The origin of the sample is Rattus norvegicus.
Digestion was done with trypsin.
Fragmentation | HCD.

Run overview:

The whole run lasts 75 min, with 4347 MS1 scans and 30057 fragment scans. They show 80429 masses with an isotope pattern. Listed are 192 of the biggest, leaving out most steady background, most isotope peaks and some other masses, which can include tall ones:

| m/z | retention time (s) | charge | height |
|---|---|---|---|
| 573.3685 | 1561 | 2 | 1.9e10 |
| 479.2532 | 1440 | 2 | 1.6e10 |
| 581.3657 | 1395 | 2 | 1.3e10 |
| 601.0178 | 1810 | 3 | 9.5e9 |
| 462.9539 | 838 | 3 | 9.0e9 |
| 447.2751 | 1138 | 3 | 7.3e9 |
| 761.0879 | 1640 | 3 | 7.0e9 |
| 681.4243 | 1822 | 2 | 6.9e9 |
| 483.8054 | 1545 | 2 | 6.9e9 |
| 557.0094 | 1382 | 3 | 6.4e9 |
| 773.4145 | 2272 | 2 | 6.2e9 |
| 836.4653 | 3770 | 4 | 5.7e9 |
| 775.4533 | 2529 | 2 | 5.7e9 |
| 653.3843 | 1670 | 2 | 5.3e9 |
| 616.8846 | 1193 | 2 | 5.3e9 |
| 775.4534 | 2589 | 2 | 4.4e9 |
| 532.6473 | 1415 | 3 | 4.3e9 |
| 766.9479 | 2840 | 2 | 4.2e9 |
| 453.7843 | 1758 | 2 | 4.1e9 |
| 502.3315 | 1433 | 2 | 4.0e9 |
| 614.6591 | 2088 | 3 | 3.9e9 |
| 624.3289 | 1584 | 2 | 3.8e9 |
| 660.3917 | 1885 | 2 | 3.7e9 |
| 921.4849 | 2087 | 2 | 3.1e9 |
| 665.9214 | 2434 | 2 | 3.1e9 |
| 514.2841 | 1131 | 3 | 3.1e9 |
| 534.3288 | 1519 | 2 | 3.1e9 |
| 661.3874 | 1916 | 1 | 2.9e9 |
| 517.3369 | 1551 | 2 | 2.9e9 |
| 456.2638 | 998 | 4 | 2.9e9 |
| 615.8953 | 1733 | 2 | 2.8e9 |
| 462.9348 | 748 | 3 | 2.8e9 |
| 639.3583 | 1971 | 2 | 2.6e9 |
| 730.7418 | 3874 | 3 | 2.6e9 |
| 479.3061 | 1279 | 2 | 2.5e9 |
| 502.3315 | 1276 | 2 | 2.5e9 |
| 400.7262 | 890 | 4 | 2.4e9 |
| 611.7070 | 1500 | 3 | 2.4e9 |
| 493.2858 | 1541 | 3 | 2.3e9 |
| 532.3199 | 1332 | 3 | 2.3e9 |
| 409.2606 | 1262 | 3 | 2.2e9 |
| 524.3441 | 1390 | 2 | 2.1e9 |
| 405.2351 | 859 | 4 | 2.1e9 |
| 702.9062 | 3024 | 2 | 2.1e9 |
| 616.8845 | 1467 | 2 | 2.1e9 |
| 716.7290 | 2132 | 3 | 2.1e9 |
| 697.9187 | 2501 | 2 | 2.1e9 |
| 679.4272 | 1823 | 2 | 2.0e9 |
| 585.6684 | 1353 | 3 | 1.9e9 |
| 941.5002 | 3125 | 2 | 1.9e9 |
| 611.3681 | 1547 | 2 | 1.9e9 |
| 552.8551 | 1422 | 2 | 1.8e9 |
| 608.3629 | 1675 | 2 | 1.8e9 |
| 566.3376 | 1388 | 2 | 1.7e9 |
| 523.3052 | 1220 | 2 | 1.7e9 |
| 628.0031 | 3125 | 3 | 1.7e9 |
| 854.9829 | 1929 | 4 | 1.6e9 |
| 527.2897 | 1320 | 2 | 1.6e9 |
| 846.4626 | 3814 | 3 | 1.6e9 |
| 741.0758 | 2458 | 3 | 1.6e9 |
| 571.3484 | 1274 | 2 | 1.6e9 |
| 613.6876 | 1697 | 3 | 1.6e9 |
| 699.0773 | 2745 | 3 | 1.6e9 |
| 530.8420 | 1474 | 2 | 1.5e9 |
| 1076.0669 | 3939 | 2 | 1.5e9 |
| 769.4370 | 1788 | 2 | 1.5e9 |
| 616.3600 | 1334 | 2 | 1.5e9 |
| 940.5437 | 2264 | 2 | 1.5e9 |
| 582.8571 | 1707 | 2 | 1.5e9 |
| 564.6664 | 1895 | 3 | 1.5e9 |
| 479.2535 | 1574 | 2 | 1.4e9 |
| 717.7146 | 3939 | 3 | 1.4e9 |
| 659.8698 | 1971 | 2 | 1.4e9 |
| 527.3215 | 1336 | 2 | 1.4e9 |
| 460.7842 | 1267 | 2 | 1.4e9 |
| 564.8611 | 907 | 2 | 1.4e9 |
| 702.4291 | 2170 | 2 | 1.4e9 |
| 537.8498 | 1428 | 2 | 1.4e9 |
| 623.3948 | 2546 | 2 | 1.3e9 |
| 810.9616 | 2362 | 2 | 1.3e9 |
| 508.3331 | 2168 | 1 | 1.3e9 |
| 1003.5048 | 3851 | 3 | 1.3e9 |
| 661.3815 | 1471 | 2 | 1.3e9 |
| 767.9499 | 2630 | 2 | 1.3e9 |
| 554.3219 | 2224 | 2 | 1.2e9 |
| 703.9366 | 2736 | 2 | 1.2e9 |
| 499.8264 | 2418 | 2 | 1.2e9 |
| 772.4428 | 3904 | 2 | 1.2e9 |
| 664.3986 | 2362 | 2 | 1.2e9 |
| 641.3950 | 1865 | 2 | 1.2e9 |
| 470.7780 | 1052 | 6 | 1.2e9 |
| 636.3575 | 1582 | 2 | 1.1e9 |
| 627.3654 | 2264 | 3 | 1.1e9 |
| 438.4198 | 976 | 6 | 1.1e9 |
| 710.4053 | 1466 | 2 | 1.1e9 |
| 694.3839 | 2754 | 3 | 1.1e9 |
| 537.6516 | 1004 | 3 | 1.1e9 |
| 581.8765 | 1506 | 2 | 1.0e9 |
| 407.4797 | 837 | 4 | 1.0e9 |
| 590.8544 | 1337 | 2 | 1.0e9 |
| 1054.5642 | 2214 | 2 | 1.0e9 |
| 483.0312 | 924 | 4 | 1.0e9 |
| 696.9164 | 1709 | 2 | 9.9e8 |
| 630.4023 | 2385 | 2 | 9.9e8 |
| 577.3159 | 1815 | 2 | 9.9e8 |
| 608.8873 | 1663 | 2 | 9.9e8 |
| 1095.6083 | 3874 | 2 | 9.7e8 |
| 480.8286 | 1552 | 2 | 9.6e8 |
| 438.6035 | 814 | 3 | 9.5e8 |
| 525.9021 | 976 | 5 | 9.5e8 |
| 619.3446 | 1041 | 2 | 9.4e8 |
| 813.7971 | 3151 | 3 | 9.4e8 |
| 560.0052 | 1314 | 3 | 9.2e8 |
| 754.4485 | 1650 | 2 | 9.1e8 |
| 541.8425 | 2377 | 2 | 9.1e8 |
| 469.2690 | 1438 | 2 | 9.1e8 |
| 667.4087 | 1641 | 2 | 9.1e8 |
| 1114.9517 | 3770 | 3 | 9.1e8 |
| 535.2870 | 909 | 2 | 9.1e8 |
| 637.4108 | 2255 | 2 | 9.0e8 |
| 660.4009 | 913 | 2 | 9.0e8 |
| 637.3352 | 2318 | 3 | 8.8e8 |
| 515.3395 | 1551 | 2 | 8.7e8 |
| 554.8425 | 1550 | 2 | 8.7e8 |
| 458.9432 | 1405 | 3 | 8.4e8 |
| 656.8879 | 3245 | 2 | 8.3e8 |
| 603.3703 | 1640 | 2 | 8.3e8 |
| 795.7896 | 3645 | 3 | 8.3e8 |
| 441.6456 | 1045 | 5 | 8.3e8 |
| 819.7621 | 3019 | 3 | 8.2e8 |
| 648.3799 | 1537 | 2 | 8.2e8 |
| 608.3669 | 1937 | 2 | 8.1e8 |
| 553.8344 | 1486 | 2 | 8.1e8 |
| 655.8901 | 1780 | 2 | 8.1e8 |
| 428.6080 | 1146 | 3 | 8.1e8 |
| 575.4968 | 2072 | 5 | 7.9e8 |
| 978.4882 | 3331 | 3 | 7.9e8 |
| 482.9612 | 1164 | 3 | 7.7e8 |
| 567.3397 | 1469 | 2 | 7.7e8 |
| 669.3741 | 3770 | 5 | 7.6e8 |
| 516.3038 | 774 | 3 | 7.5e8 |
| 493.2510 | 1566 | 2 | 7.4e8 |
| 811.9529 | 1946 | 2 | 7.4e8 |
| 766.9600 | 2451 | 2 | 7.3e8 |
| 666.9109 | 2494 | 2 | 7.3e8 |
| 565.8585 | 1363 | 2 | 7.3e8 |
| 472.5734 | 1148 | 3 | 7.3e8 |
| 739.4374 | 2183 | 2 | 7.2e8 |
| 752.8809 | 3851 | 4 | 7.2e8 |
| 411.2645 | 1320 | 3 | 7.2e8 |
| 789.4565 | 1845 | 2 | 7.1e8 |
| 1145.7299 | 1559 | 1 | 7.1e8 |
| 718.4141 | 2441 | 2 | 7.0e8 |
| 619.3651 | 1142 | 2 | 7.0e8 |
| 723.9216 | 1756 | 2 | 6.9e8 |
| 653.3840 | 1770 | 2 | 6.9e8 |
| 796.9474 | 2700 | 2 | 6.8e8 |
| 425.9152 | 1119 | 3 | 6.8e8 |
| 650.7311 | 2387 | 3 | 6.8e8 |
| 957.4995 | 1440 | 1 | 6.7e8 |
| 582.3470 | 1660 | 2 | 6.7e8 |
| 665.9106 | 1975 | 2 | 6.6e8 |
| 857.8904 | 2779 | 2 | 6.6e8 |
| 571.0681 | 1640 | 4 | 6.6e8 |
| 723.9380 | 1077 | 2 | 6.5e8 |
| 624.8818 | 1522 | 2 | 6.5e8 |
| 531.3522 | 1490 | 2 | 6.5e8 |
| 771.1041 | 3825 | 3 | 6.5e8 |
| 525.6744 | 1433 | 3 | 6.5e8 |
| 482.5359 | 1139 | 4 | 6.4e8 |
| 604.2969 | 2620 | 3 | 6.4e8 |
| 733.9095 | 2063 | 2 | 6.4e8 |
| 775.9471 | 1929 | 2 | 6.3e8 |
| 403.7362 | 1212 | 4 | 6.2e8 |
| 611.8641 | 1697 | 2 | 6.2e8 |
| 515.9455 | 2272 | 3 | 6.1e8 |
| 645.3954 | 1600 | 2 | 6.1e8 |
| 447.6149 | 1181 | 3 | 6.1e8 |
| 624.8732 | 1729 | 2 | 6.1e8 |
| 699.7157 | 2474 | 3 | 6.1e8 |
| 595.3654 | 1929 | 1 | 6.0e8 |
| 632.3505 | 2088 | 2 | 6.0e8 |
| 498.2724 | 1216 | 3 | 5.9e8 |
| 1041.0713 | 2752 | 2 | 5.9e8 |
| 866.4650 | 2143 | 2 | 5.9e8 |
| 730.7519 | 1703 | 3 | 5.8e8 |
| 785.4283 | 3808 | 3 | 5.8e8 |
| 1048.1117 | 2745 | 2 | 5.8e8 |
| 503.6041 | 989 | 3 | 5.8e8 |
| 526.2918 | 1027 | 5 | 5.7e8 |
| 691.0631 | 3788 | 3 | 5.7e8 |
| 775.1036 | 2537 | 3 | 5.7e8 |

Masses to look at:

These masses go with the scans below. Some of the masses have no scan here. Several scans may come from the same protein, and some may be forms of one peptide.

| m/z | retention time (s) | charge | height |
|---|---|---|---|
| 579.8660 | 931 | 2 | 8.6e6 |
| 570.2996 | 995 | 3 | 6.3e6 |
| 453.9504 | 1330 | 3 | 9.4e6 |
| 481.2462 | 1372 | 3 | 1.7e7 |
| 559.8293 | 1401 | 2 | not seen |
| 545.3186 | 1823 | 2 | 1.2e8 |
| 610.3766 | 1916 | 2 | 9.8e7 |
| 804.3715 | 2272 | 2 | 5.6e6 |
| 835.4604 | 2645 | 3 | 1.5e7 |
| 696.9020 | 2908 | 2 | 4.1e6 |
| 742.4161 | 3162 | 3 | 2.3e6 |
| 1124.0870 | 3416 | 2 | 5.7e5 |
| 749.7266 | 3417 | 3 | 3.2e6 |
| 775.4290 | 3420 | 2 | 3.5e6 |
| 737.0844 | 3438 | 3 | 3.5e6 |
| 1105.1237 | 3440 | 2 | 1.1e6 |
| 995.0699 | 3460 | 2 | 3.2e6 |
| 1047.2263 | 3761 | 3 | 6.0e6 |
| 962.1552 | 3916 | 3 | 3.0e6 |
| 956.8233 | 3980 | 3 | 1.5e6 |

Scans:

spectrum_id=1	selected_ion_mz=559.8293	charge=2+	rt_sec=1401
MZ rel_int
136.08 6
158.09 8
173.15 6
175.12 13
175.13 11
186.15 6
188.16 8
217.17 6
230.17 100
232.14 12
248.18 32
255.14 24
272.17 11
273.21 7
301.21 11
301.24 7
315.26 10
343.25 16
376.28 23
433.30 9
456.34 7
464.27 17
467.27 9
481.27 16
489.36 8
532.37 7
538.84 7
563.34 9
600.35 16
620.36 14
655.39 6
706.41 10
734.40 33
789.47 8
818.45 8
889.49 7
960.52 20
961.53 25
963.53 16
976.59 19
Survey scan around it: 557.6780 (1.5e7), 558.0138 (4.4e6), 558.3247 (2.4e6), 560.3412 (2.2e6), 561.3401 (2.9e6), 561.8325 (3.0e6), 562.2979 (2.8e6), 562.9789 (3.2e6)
Shortlist:
- (+229.16)-AYVGNLPR, 99%
Source protein: Ubiquitin carboxyl-terminal hydrolase (Usp13, A0ABK0M4U5)
Ions assigned: 136.08 [immonium Y] | 158.09 [y1-NH3] | 175.12 [y1] | 230.17 [cleaved tag] | 255.14 [y2-NH3] | 272.17 [y2] | 273.21 [a1] | 301.21 [b1] | 464.27 [b2] | 563.34 [b3] | 620.36 [b4] | 655.39 [y6] | 706.41 [a5] | 734.40 [b5] | 818.45 [y7]

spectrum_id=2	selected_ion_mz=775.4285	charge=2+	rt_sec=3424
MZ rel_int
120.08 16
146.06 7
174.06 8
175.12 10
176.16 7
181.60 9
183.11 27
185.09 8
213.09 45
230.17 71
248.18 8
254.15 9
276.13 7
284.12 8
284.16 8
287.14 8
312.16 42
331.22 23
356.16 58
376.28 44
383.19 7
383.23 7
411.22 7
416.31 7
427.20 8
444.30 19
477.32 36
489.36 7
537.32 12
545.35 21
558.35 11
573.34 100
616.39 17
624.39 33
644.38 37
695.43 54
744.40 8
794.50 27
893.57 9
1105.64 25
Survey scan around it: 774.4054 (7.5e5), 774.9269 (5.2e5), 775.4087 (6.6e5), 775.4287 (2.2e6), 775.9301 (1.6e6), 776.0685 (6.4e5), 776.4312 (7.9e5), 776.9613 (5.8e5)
Shortlist:
- (+42.01)-MISAPDVVAFTK(+229.16), 99%
Source protein: SMCR8-C9orf72 complex subunit (Smcr8, D3ZJR6)
Ions assigned: 120.08 [immonium F] | 146.06 [a1] | 174.06 [b1] | 230.17 [cleaved tag] | 284.12 [int APD] | 287.14 [b2] | 312.16 [int PDV] | 356.16 [b3-H2O] | 376.28 [y1] | 383.19 [int APDV] | 411.22 [int PDVV] | 427.20 [b4-H2O] | 477.32 [y2] | 624.39 [y3] | 695.43 [y4] | 794.50 [y5] | 893.57 [y6] | 1105.64 [y8]

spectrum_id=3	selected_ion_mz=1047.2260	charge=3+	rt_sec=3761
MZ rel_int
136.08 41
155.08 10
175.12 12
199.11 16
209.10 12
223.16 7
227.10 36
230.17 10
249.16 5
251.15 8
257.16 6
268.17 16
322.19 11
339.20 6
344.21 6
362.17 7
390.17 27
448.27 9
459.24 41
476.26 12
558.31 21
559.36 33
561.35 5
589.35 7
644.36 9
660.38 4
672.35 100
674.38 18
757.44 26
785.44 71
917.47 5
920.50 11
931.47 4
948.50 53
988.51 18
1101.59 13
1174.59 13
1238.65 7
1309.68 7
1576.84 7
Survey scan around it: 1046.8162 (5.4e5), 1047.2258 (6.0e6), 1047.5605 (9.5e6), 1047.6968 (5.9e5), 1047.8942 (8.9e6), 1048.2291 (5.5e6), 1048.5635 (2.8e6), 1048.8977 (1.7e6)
Shortlist:
- (+229.16)-NDVNIYPEYILPGIAHLAQDDATIVR, 99%
Source protein: Phosphoinositide 3-kinase regulatory subunit 4 (Pik3r4, P0C0R5)
Ions assigned: 136.08 [immonium Y] | 155.08 [int PG] | 175.12 [y1] | 199.11 [int PE-CO] | 209.10 [int AH] | 223.16 [int HL-CO] | 227.10 [int PE] | 230.17 [cleaved tag] | 251.15 [int HL] | 257.16 [y2-NH3] | 268.17 [int LPG] | 322.19 [int IAH] | 339.20 [int PGIA] | 344.21 [b1] | 390.17 [int YPE] | 459.24 [b2] | 476.26 [int PGIAH] | 558.31 [b3] | 559.36 [y5] | 589.35 [int PGIAHL] | 644.36 [a4] | 672.35 [b4] | 674.38 [y6] | 757.44 [a5] | 785.44 [b5] | 917.47 [y8] | 920.50 [a6] | 931.47 [b6-NH3] | 948.50 [b6] | 988.51 [y9] | 1101.59 [y10] | 1174.59 [b8] | 1238.65 [y11] | 1309.68 [y12] | 1576.84 [y15]

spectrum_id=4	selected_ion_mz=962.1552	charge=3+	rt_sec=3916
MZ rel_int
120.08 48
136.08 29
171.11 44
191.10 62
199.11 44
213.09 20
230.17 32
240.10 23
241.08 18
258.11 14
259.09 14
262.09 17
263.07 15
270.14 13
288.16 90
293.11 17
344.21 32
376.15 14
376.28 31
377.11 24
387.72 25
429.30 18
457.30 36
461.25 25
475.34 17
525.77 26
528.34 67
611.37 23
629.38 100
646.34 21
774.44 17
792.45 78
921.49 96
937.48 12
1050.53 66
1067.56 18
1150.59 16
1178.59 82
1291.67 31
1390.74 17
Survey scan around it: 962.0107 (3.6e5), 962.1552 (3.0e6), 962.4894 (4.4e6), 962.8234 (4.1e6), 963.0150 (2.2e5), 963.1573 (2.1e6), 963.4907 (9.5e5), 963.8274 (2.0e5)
Shortlist:
- (+229.16)-NIATYEEQLVALFGTNM(+15.99)DIVEPTA, 99%
Source protein: cAMP-dependent protein kinase type II-beta regulatory subunit (Prkar2b, P12369)
Ions assigned: 120.08 [immonium F] | 136.08 [immonium Y] | 171.11 [int VA] | 191.10 [y2] | 199.11 [int PT] | 230.17 [cleaved tag] | 240.10 [int EQ-H2O] | 241.08 [int EE-H2O] | 258.11 [int EQ] | 259.09 [int EE] | 262.09 [int NM(+15.99)] | 263.07 [int M(+15.99)D] | 270.14 [y3-H2O] | 288.16 [y3] | 293.11 [int YE] | 344.21 [b1] | 376.15 [int M(+15.99)DI] | 377.11 [int NM(+15.99)D] | 429.30 [a2] | 457.30 [b2] | 528.34 [b3] | 611.37 [b4-H2O] | 629.38 [b4] | 774.44 [b5-H2O] | 792.45 [b5] | 921.49 [b6] | 1050.53 [b7] | 1150.59 [a8] | 1178.59 [b8] | 1291.67 [b9] | 1390.74 [b10]

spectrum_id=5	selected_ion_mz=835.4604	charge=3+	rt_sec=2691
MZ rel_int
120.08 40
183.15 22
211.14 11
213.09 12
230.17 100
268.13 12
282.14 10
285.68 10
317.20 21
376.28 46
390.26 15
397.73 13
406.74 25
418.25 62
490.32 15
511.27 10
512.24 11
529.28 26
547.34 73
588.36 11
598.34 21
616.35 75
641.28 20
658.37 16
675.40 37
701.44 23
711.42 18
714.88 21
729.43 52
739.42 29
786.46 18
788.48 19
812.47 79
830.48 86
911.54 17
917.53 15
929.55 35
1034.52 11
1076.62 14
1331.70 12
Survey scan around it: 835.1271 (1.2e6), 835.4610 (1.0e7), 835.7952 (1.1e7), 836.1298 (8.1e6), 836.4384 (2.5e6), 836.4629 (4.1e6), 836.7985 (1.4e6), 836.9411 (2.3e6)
Shortlist:
- (+229.16)-STPTLTVFPPSTEELQGNK(+229.16), 99%
Source protein: Ig lambda-2 chain C region (P20767)
Ions assigned: 120.08 [immonium F] | 230.17 [cleaved tag] | 282.14 [int PPS] | 317.20 [b1] | 376.28 [y1] | 390.26 [a2] | 418.25 [b2] | 490.32 [y2] | 512.24 [int PPSTE] | 547.34 [y3] | 588.36 [a4] | 598.34 [b4-H2O] | 616.35 [b4] | 641.28 [int PPSTEE] | 658.37 [y4-NH3] | 675.40 [y4] | 701.44 [a5] | 711.42 [b5-H2O] | 714.88 [y11(2+)] | 729.43 [b5] | 788.48 [y5] | 812.47 [b6-H2O] | 830.48 [b6] | 911.54 [b7-H2O] | 917.53 [y6] | 929.55 [b7] | 1076.62 [b8] | 1331.70 [y10]

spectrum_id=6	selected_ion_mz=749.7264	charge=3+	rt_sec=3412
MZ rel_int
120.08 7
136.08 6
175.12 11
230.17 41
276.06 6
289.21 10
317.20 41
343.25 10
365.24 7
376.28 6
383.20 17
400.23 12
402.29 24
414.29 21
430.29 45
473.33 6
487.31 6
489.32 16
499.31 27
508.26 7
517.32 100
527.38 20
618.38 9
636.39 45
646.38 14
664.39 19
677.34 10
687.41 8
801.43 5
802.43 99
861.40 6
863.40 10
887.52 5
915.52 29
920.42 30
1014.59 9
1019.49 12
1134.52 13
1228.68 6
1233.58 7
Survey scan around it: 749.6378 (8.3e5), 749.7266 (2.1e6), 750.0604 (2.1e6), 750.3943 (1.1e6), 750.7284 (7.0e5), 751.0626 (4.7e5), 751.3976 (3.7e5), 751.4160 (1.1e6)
Shortlist:
- (+229.16)-LALC(+57.02)DIVVDVGGEYNPQR, 99%
Source protein: MYG1 exonuclease (Myg1, Q641W2)
Ions assigned: 136.08 [immonium Y] | 175.12 [y1] | 230.17 [cleaved tag] | 276.06 [int C(+57.02)D] | 343.25 [b1] | 383.20 [y3-NH3] | 400.23 [y3] | 414.29 [b2] | 527.38 [b3] | 677.34 [y5] | 687.41 [b4] | 802.43 [b5] | 863.40 [y7] | 887.52 [a6] | 915.52 [b6] | 920.42 [y8] | 1014.59 [b7] | 1019.49 [y9] | 1134.52 [y10] | 1228.68 [b9] | 1233.58 [y11]

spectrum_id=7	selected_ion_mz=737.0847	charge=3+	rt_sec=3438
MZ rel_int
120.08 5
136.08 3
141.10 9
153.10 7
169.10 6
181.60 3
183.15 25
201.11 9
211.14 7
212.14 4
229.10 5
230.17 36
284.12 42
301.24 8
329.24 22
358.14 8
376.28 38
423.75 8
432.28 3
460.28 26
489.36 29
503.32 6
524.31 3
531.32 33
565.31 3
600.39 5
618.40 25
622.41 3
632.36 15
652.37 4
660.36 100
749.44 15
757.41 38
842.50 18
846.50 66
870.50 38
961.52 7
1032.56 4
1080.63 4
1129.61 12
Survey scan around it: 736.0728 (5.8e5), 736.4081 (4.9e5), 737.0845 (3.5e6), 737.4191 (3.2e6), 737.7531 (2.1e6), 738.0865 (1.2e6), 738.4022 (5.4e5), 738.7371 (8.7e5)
Shortlist:
- (+229.16)-VMAEPIPLPADPMELK(+229.16), 99%
Source protein: Surfeit locus protein 1 (Surf4, A0A8L2UMZ7)
Ions assigned: 141.10 [int PA-CO] | 169.10 [int PA] | 183.15 [int PI-CO] | 201.11 [int PM-CO] | 211.14 [int PI] | 229.10 [int PM] | 230.17 [cleaved tag] | 284.12 [int PAD] | 301.24 [a1] | 329.24 [b1] | 358.14 [int PME] | 376.28 [y1] | 423.75 [y5(2+)] | 432.28 [a2] | 460.28 [b2] | 489.36 [y2] | 503.32 [a3] | 531.32 [b3] | 565.31 [y8(2+)] | 600.39 [y3-H2O] | 618.40 [y3] | 632.36 [a4] | 660.36 [b4] | 749.44 [y4] | 757.41 [b5] | 842.50 [a6] | 846.50 [y5] | 870.50 [b6] | 961.52 [y6] | 1032.56 [y7] | 1080.63 [b8] | 1129.61 [y8]

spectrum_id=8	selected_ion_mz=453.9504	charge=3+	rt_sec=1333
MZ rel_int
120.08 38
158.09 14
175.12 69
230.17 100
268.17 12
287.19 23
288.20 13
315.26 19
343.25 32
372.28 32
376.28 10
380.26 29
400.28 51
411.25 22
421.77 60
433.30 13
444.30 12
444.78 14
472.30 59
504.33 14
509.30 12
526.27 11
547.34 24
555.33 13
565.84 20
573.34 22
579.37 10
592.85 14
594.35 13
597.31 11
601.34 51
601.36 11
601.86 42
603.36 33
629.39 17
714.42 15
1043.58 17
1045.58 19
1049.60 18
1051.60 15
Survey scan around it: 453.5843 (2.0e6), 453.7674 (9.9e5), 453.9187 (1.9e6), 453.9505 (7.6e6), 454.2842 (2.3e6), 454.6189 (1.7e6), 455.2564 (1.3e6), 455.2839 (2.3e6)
Shortlist:
- (+229.16)-LEELNK(+229.16)R, 99%
Source protein: Autotaxin (Enpp2, Q64610)
Ions assigned: 158.09 [y1-NH3] | 175.12 [y1] | 230.17 [cleaved tag] | 315.26 [a1] | 343.25 [b1] | 380.26 [y4(2+)] | 444.30 [a2] | 444.78 [y5(2+)] | 472.30 [b2] | 509.30 [y6(2+)] | 573.34 [a3] | 601.34 [b3] | 629.39 [y3-NH3] | 714.42 [b4]

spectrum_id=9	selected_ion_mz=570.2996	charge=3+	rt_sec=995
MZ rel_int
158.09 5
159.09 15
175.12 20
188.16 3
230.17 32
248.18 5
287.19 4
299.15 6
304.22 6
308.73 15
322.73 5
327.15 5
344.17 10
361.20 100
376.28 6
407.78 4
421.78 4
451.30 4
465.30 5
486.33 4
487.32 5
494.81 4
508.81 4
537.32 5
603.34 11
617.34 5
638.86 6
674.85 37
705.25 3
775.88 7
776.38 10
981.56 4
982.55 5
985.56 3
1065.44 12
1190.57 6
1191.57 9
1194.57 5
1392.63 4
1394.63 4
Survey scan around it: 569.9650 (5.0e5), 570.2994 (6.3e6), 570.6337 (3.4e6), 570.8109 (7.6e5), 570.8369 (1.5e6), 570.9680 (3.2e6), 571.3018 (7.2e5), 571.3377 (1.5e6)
Shortlist:
- (+229.16)-GK(+229.16)PTSSGC(+57.02)DWR, 99%
Source protein: Excitatory amino acid transporter 3 (Slc1a1, P51907)
Ions assigned: 158.09 [y1-NH3] | 159.09 [immonium W] | 175.12 [y1] | 230.17 [cleaved tag] | 287.19 [b1] | 322.73 [b2(2+)] | 344.17 [y2-NH3] | 361.20 [y2] | 421.78 [b4(2+)] | 465.30 [b5(2+)] | 508.81 [b6(2+)] | 537.32 [b7(2+)] | 617.34 [b8(2+)] | 674.85 [b9(2+)] | 1065.44 [y9]

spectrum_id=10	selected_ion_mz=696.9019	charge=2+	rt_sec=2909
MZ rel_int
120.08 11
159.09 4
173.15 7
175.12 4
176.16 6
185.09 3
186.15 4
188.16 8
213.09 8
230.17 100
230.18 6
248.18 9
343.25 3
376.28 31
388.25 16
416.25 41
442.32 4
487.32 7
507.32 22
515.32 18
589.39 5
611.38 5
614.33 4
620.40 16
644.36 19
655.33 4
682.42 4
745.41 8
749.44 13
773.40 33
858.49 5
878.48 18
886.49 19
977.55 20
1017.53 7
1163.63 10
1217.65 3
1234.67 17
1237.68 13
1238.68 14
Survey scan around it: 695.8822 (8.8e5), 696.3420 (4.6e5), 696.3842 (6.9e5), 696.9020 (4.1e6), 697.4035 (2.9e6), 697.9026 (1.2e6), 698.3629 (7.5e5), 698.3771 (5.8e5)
Shortlist:
- (+229.16)-WVEELMK(+229.16), 99%
Source protein: Autotaxin (Enpp2, Q64610)
Ions assigned: 159.09 [immonium W] | 230.17 [cleaved tag] | 376.28 [y1] | 388.25 [a1] | 416.25 [b1] | 487.32 [a2] | 507.32 [y2] | 515.32 [b2] | 620.40 [y3] | 644.36 [b3] | 745.41 [a4] | 749.44 [y4] | 773.40 [b4] | 858.49 [a5] | 878.48 [y5] | 886.49 [b5] | 977.55 [y6] | 1017.53 [b6]

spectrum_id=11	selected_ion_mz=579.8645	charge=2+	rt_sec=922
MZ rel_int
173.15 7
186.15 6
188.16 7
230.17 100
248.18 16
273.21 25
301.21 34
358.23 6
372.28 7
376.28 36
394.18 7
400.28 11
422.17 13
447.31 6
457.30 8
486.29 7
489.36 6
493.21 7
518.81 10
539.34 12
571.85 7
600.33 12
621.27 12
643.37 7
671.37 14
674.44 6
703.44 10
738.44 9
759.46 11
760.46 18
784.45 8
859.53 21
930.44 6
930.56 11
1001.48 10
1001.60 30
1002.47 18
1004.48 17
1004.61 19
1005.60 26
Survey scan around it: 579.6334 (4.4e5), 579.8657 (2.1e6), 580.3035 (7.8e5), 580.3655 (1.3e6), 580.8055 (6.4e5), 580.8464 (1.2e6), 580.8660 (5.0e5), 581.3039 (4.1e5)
Shortlist:
- (+229.16)-AVGPGTAK(+229.16), 99%
Source protein: Nucleoporin 214 (Nup214, A0ABK0L6T4)
Ions assigned: 230.17 [cleaved tag] | 273.21 [a1] | 301.21 [b1] | 372.28 [a2] | 376.28 [y1] | 400.28 [b2] | 447.31 [y2] | 457.30 [b3] | 759.46 [y6]

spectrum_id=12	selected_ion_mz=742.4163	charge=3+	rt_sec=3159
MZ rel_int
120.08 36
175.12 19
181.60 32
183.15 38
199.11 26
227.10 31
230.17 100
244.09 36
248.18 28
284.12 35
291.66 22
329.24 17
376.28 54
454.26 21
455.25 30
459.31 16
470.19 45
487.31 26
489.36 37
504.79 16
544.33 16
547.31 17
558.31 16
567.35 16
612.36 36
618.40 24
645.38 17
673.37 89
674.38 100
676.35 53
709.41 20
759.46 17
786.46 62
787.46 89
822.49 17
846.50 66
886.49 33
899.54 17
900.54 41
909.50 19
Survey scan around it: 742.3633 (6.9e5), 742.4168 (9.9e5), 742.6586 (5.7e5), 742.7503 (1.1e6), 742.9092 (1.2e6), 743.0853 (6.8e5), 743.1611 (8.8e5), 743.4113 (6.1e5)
Compared with scan 7, this peptide measures about 15.99 Da heavier. The peaks in common include that scan's b1, y1, y2, y3 and y5. Moved by the same mass: scan 7's b3 to 547.31, b4 to 676.35, b6 to 886.49.
Shortlist:
- (+229.16)-VM(+15.99)AEPIPLPADPMELK(+229.16), 99%
Source protein: Surfeit locus protein 1 (Surf4, A0A8L2UMZ7)
Ions assigned: 230.17 [cleaved tag] | 284.12 [int PAD] | 329.24 [b1] | 376.28 [y1] | 489.36 [y2] | 547.31 [b3] | 612.36 [b4-CH4SO] | 618.40 [y3] | 676.35 [b4] | 709.41 [b5-CH4SO] | 822.49 [b6-CH4SO] | 846.50 [y5] | 886.49 [b6]

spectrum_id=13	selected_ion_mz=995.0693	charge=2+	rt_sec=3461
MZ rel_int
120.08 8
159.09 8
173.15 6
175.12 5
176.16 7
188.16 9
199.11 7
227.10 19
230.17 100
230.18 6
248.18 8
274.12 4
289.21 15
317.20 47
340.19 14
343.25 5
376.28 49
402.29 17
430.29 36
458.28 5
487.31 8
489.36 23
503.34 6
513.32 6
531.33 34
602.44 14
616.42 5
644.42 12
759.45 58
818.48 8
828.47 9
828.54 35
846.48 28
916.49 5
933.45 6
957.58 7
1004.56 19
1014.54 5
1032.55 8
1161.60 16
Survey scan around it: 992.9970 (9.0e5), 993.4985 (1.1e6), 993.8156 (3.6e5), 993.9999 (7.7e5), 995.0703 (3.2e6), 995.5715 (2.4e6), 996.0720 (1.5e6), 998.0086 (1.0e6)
Shortlist:
- (+229.16)-SLTLDSWEPELLK(+229.16), 99%
Source protein: Arf-GAP with coiled-coil, ANK repeat and PH domain-containing protein (Acap3, A0A8I6A5L6)
Ions assigned: 159.09 [immonium W] | 199.11 [int EP-CO] | 227.10 [int EP] | 230.17 [cleaved tag] | 274.12 [int SW] | 289.21 [a1] | 317.20 [b1] | 340.19 [int PEL] | 376.28 [y1] | 402.29 [a2] | 430.29 [b2] | 489.36 [y2] | 503.34 [a3] | 513.32 [b3-H2O] | 531.33 [b3] | 602.44 [y3] | 616.42 [a4] | 644.42 [b4] | 759.45 [b5] | 818.48 [a6] | 828.47 [b6-H2O] | 828.54 [y5] | 846.48 [b6] | 957.58 [y6] | 1004.56 [a7] | 1014.54 [b7-H2O] | 1032.55 [b7] | 1161.60 [b8]

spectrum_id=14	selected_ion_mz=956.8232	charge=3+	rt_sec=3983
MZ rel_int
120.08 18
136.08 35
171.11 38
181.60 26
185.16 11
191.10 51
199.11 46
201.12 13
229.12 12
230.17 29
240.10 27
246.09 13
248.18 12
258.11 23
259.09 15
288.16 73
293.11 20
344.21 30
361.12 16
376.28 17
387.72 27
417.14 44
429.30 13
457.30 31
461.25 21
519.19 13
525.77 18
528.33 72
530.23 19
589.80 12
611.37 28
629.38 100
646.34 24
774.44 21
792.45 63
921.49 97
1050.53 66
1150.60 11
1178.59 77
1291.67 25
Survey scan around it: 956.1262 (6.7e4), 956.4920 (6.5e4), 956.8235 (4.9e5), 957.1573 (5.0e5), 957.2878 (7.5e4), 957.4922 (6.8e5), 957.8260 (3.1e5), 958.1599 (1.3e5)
Against scan 4, this peptide measures about 16.00 Da lighter. The peaks in common include that scan's b4, b5, b6, b7, b8, b9, y2 and y3.
Shortlist:
- (+229.16)-NIATYEEQLVALFGTNMDIVEPTA, 90%
Source protein: cAMP-dependent protein kinase type II-beta regulatory subunit (Prkar2b, P12369)
Ions assigned: 120.08 [immonium F] | 136.08 [immonium Y] | 171.11 [int VA] | 191.10 [y2] | 199.11 [int PT] | 201.12 [int DI-CO] | 229.12 [int DI] | 230.17 [cleaved tag] | 240.10 [int EQ-H2O] | 246.09 [int NM] | 258.11 [int EQ] | 259.09 [int EE] | 288.16 [y3] | 293.11 [int YE] | 344.21 [b1] | 361.12 [int NMD] | 429.30 [a2] | 457.30 [b2] | 528.33 [b3] | 611.37 [b4-H2O] | 629.38 [b4] | 774.44 [b5-H2O] | 792.45 [b5] | 921.49 [b6] | 1050.53 [b7] | 1150.60 [a8] | 1178.59 [b8] | 1291.67 [b9]

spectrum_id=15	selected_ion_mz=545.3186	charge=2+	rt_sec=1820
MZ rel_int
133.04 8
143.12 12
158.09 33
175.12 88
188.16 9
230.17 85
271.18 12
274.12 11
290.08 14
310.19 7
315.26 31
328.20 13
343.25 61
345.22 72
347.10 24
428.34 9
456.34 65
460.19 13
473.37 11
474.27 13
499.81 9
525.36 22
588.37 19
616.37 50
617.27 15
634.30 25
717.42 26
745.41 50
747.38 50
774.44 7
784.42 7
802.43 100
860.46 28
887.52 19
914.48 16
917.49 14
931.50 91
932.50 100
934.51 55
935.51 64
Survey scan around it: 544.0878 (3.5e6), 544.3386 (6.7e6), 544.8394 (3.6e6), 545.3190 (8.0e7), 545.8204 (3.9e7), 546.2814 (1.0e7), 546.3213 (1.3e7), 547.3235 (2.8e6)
Shortlist:
- (+229.16)-LLC(+57.02)EGLR, 99%
Source protein: Ribonuclease inhibitor (Rnh1, P29315)
Ions assigned: 133.04 [immonium C(cam)] | 158.09 [y1-NH3] | 175.12 [y1] | 230.17 [cleaved tag] | 271.18 [y2-NH3] | 274.12 [int LC(+57.02)] | 290.08 [int C(+57.02)E] | 315.26 [a1] | 328.20 [y3-NH3] | 343.25 [b1] | 345.22 [y3] | 347.10 [int C(+57.02)EG] | 428.34 [a2] | 456.34 [b2] | 460.19 [int LC(+57.02)EG] | 474.27 [y4] | 588.37 [a3] | 616.37 [b3] | 617.27 [y5-NH3] | 634.30 [y5] | 717.42 [a4] | 745.41 [b4] | 747.38 [y6] | 774.44 [a5] | 784.42 [b5-H2O] | 802.43 [b5]

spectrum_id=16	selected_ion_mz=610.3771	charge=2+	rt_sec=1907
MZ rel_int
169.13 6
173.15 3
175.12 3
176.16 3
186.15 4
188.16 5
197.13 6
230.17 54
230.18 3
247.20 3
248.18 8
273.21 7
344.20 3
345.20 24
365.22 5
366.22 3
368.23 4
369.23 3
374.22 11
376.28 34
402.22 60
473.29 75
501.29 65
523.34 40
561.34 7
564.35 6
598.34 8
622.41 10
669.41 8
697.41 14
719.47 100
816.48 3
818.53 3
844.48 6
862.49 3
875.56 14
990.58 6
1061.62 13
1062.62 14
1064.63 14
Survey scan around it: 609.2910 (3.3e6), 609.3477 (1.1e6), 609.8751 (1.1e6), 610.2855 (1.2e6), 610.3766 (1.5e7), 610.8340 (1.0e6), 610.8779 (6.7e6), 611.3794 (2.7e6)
Shortlist:
- (+229.16)-DGVPVFK(+229.16), 99%
Source protein: Cytosolic 10-formyltetrahydrofolate dehydrogenase (Aldh1l1, P28037)
Ions assigned: 169.13 [int VP-CO] | 197.13 [int VP] | 230.17 [cleaved tag] | 344.20 [int PVF] | 345.20 [b1] | 374.22 [a2] | 376.28 [y1] | 402.22 [b2] | 473.29 [a3] | 501.29 [b3] | 523.34 [y2] | 598.34 [b4] | 622.41 [y3] | 669.41 [a5] | 697.41 [b5] | 719.47 [y4] | 816.48 [a6] | 818.53 [y5] | 844.48 [b6] | 875.56 [y6]

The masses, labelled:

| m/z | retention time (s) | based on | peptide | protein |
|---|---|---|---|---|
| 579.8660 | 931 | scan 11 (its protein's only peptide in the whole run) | (+229.16)-AVGPGTAK(+229.16) | Nup214 (rests on one peptide) |
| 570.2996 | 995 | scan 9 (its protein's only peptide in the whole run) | (+229.16)-GK(+229.16)PTSSGC(+57.02)DWR | Slc1a1 (rests on one peptide) |
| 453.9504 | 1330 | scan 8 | (+229.16)-LEELNK(+229.16)R | Enpp2 |
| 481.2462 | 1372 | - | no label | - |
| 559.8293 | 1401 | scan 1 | (+229.16)-AYVGNLPR | Usp13 |
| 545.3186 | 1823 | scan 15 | (+229.16)-LLC(+57.02)EGLR | Rnh1 |
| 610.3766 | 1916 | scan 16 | (+229.16)-DGVPVFK(+229.16) | Aldh1l1 |
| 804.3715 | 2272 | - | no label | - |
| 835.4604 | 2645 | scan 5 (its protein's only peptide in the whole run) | (+229.16)-STPTLTVFPPSTEELQGNK(+229.16) | Ig lambda-2 chain C region (P20767) (rests on one peptide) |
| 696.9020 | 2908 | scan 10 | (+229.16)-WVEELMK(+229.16) | Enpp2 |
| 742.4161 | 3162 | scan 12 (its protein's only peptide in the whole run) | (+229.16)-VM(+15.99)AEPIPLPADPMELK(+229.16) | Surf4 (rests on one peptide) |
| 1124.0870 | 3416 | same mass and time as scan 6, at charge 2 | (+229.16)-LALC(+57.02)DIVVDVGGEYNPQR | Myg1 |
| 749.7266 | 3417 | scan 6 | (+229.16)-LALC(+57.02)DIVVDVGGEYNPQR | Myg1 |
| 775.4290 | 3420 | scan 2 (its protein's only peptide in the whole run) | (+42.01)-MISAPDVVAFTK(+229.16) | Smcr8 (rests on one peptide) |
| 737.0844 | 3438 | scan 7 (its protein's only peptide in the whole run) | (+229.16)-VMAEPIPLPADPMELK(+229.16) | Surf4 (rests on one peptide) |
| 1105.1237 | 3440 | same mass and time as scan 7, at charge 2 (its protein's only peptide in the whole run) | (+229.16)-VMAEPIPLPADPMELK(+229.16) | Surf4 (rests on one peptide) |
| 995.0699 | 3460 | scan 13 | (+229.16)-SLTLDSWEPELLK(+229.16) | Acap3 |
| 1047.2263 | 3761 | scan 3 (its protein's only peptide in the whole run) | (+229.16)-NDVNIYPEYILPGIAHLAQDDATIVR | Pik3r4 (rests on one peptide) |
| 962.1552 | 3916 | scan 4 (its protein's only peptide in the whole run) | (+229.16)-NIATYEEQLVALFGTNM(+15.99)DIVEPTA | Prkar2b (rests on one peptide) |
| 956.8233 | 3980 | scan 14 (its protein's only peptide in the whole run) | (+229.16)-NIATYEEQLVALFGTNMDIVEPTA | Prkar2b (rests on one peptide) |

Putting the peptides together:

- Scans 8 and 10: 2 peptides of Autotaxin (Enpp2, Q64610). These scans cover residues 578-584 and 839-845 of its 887 residues.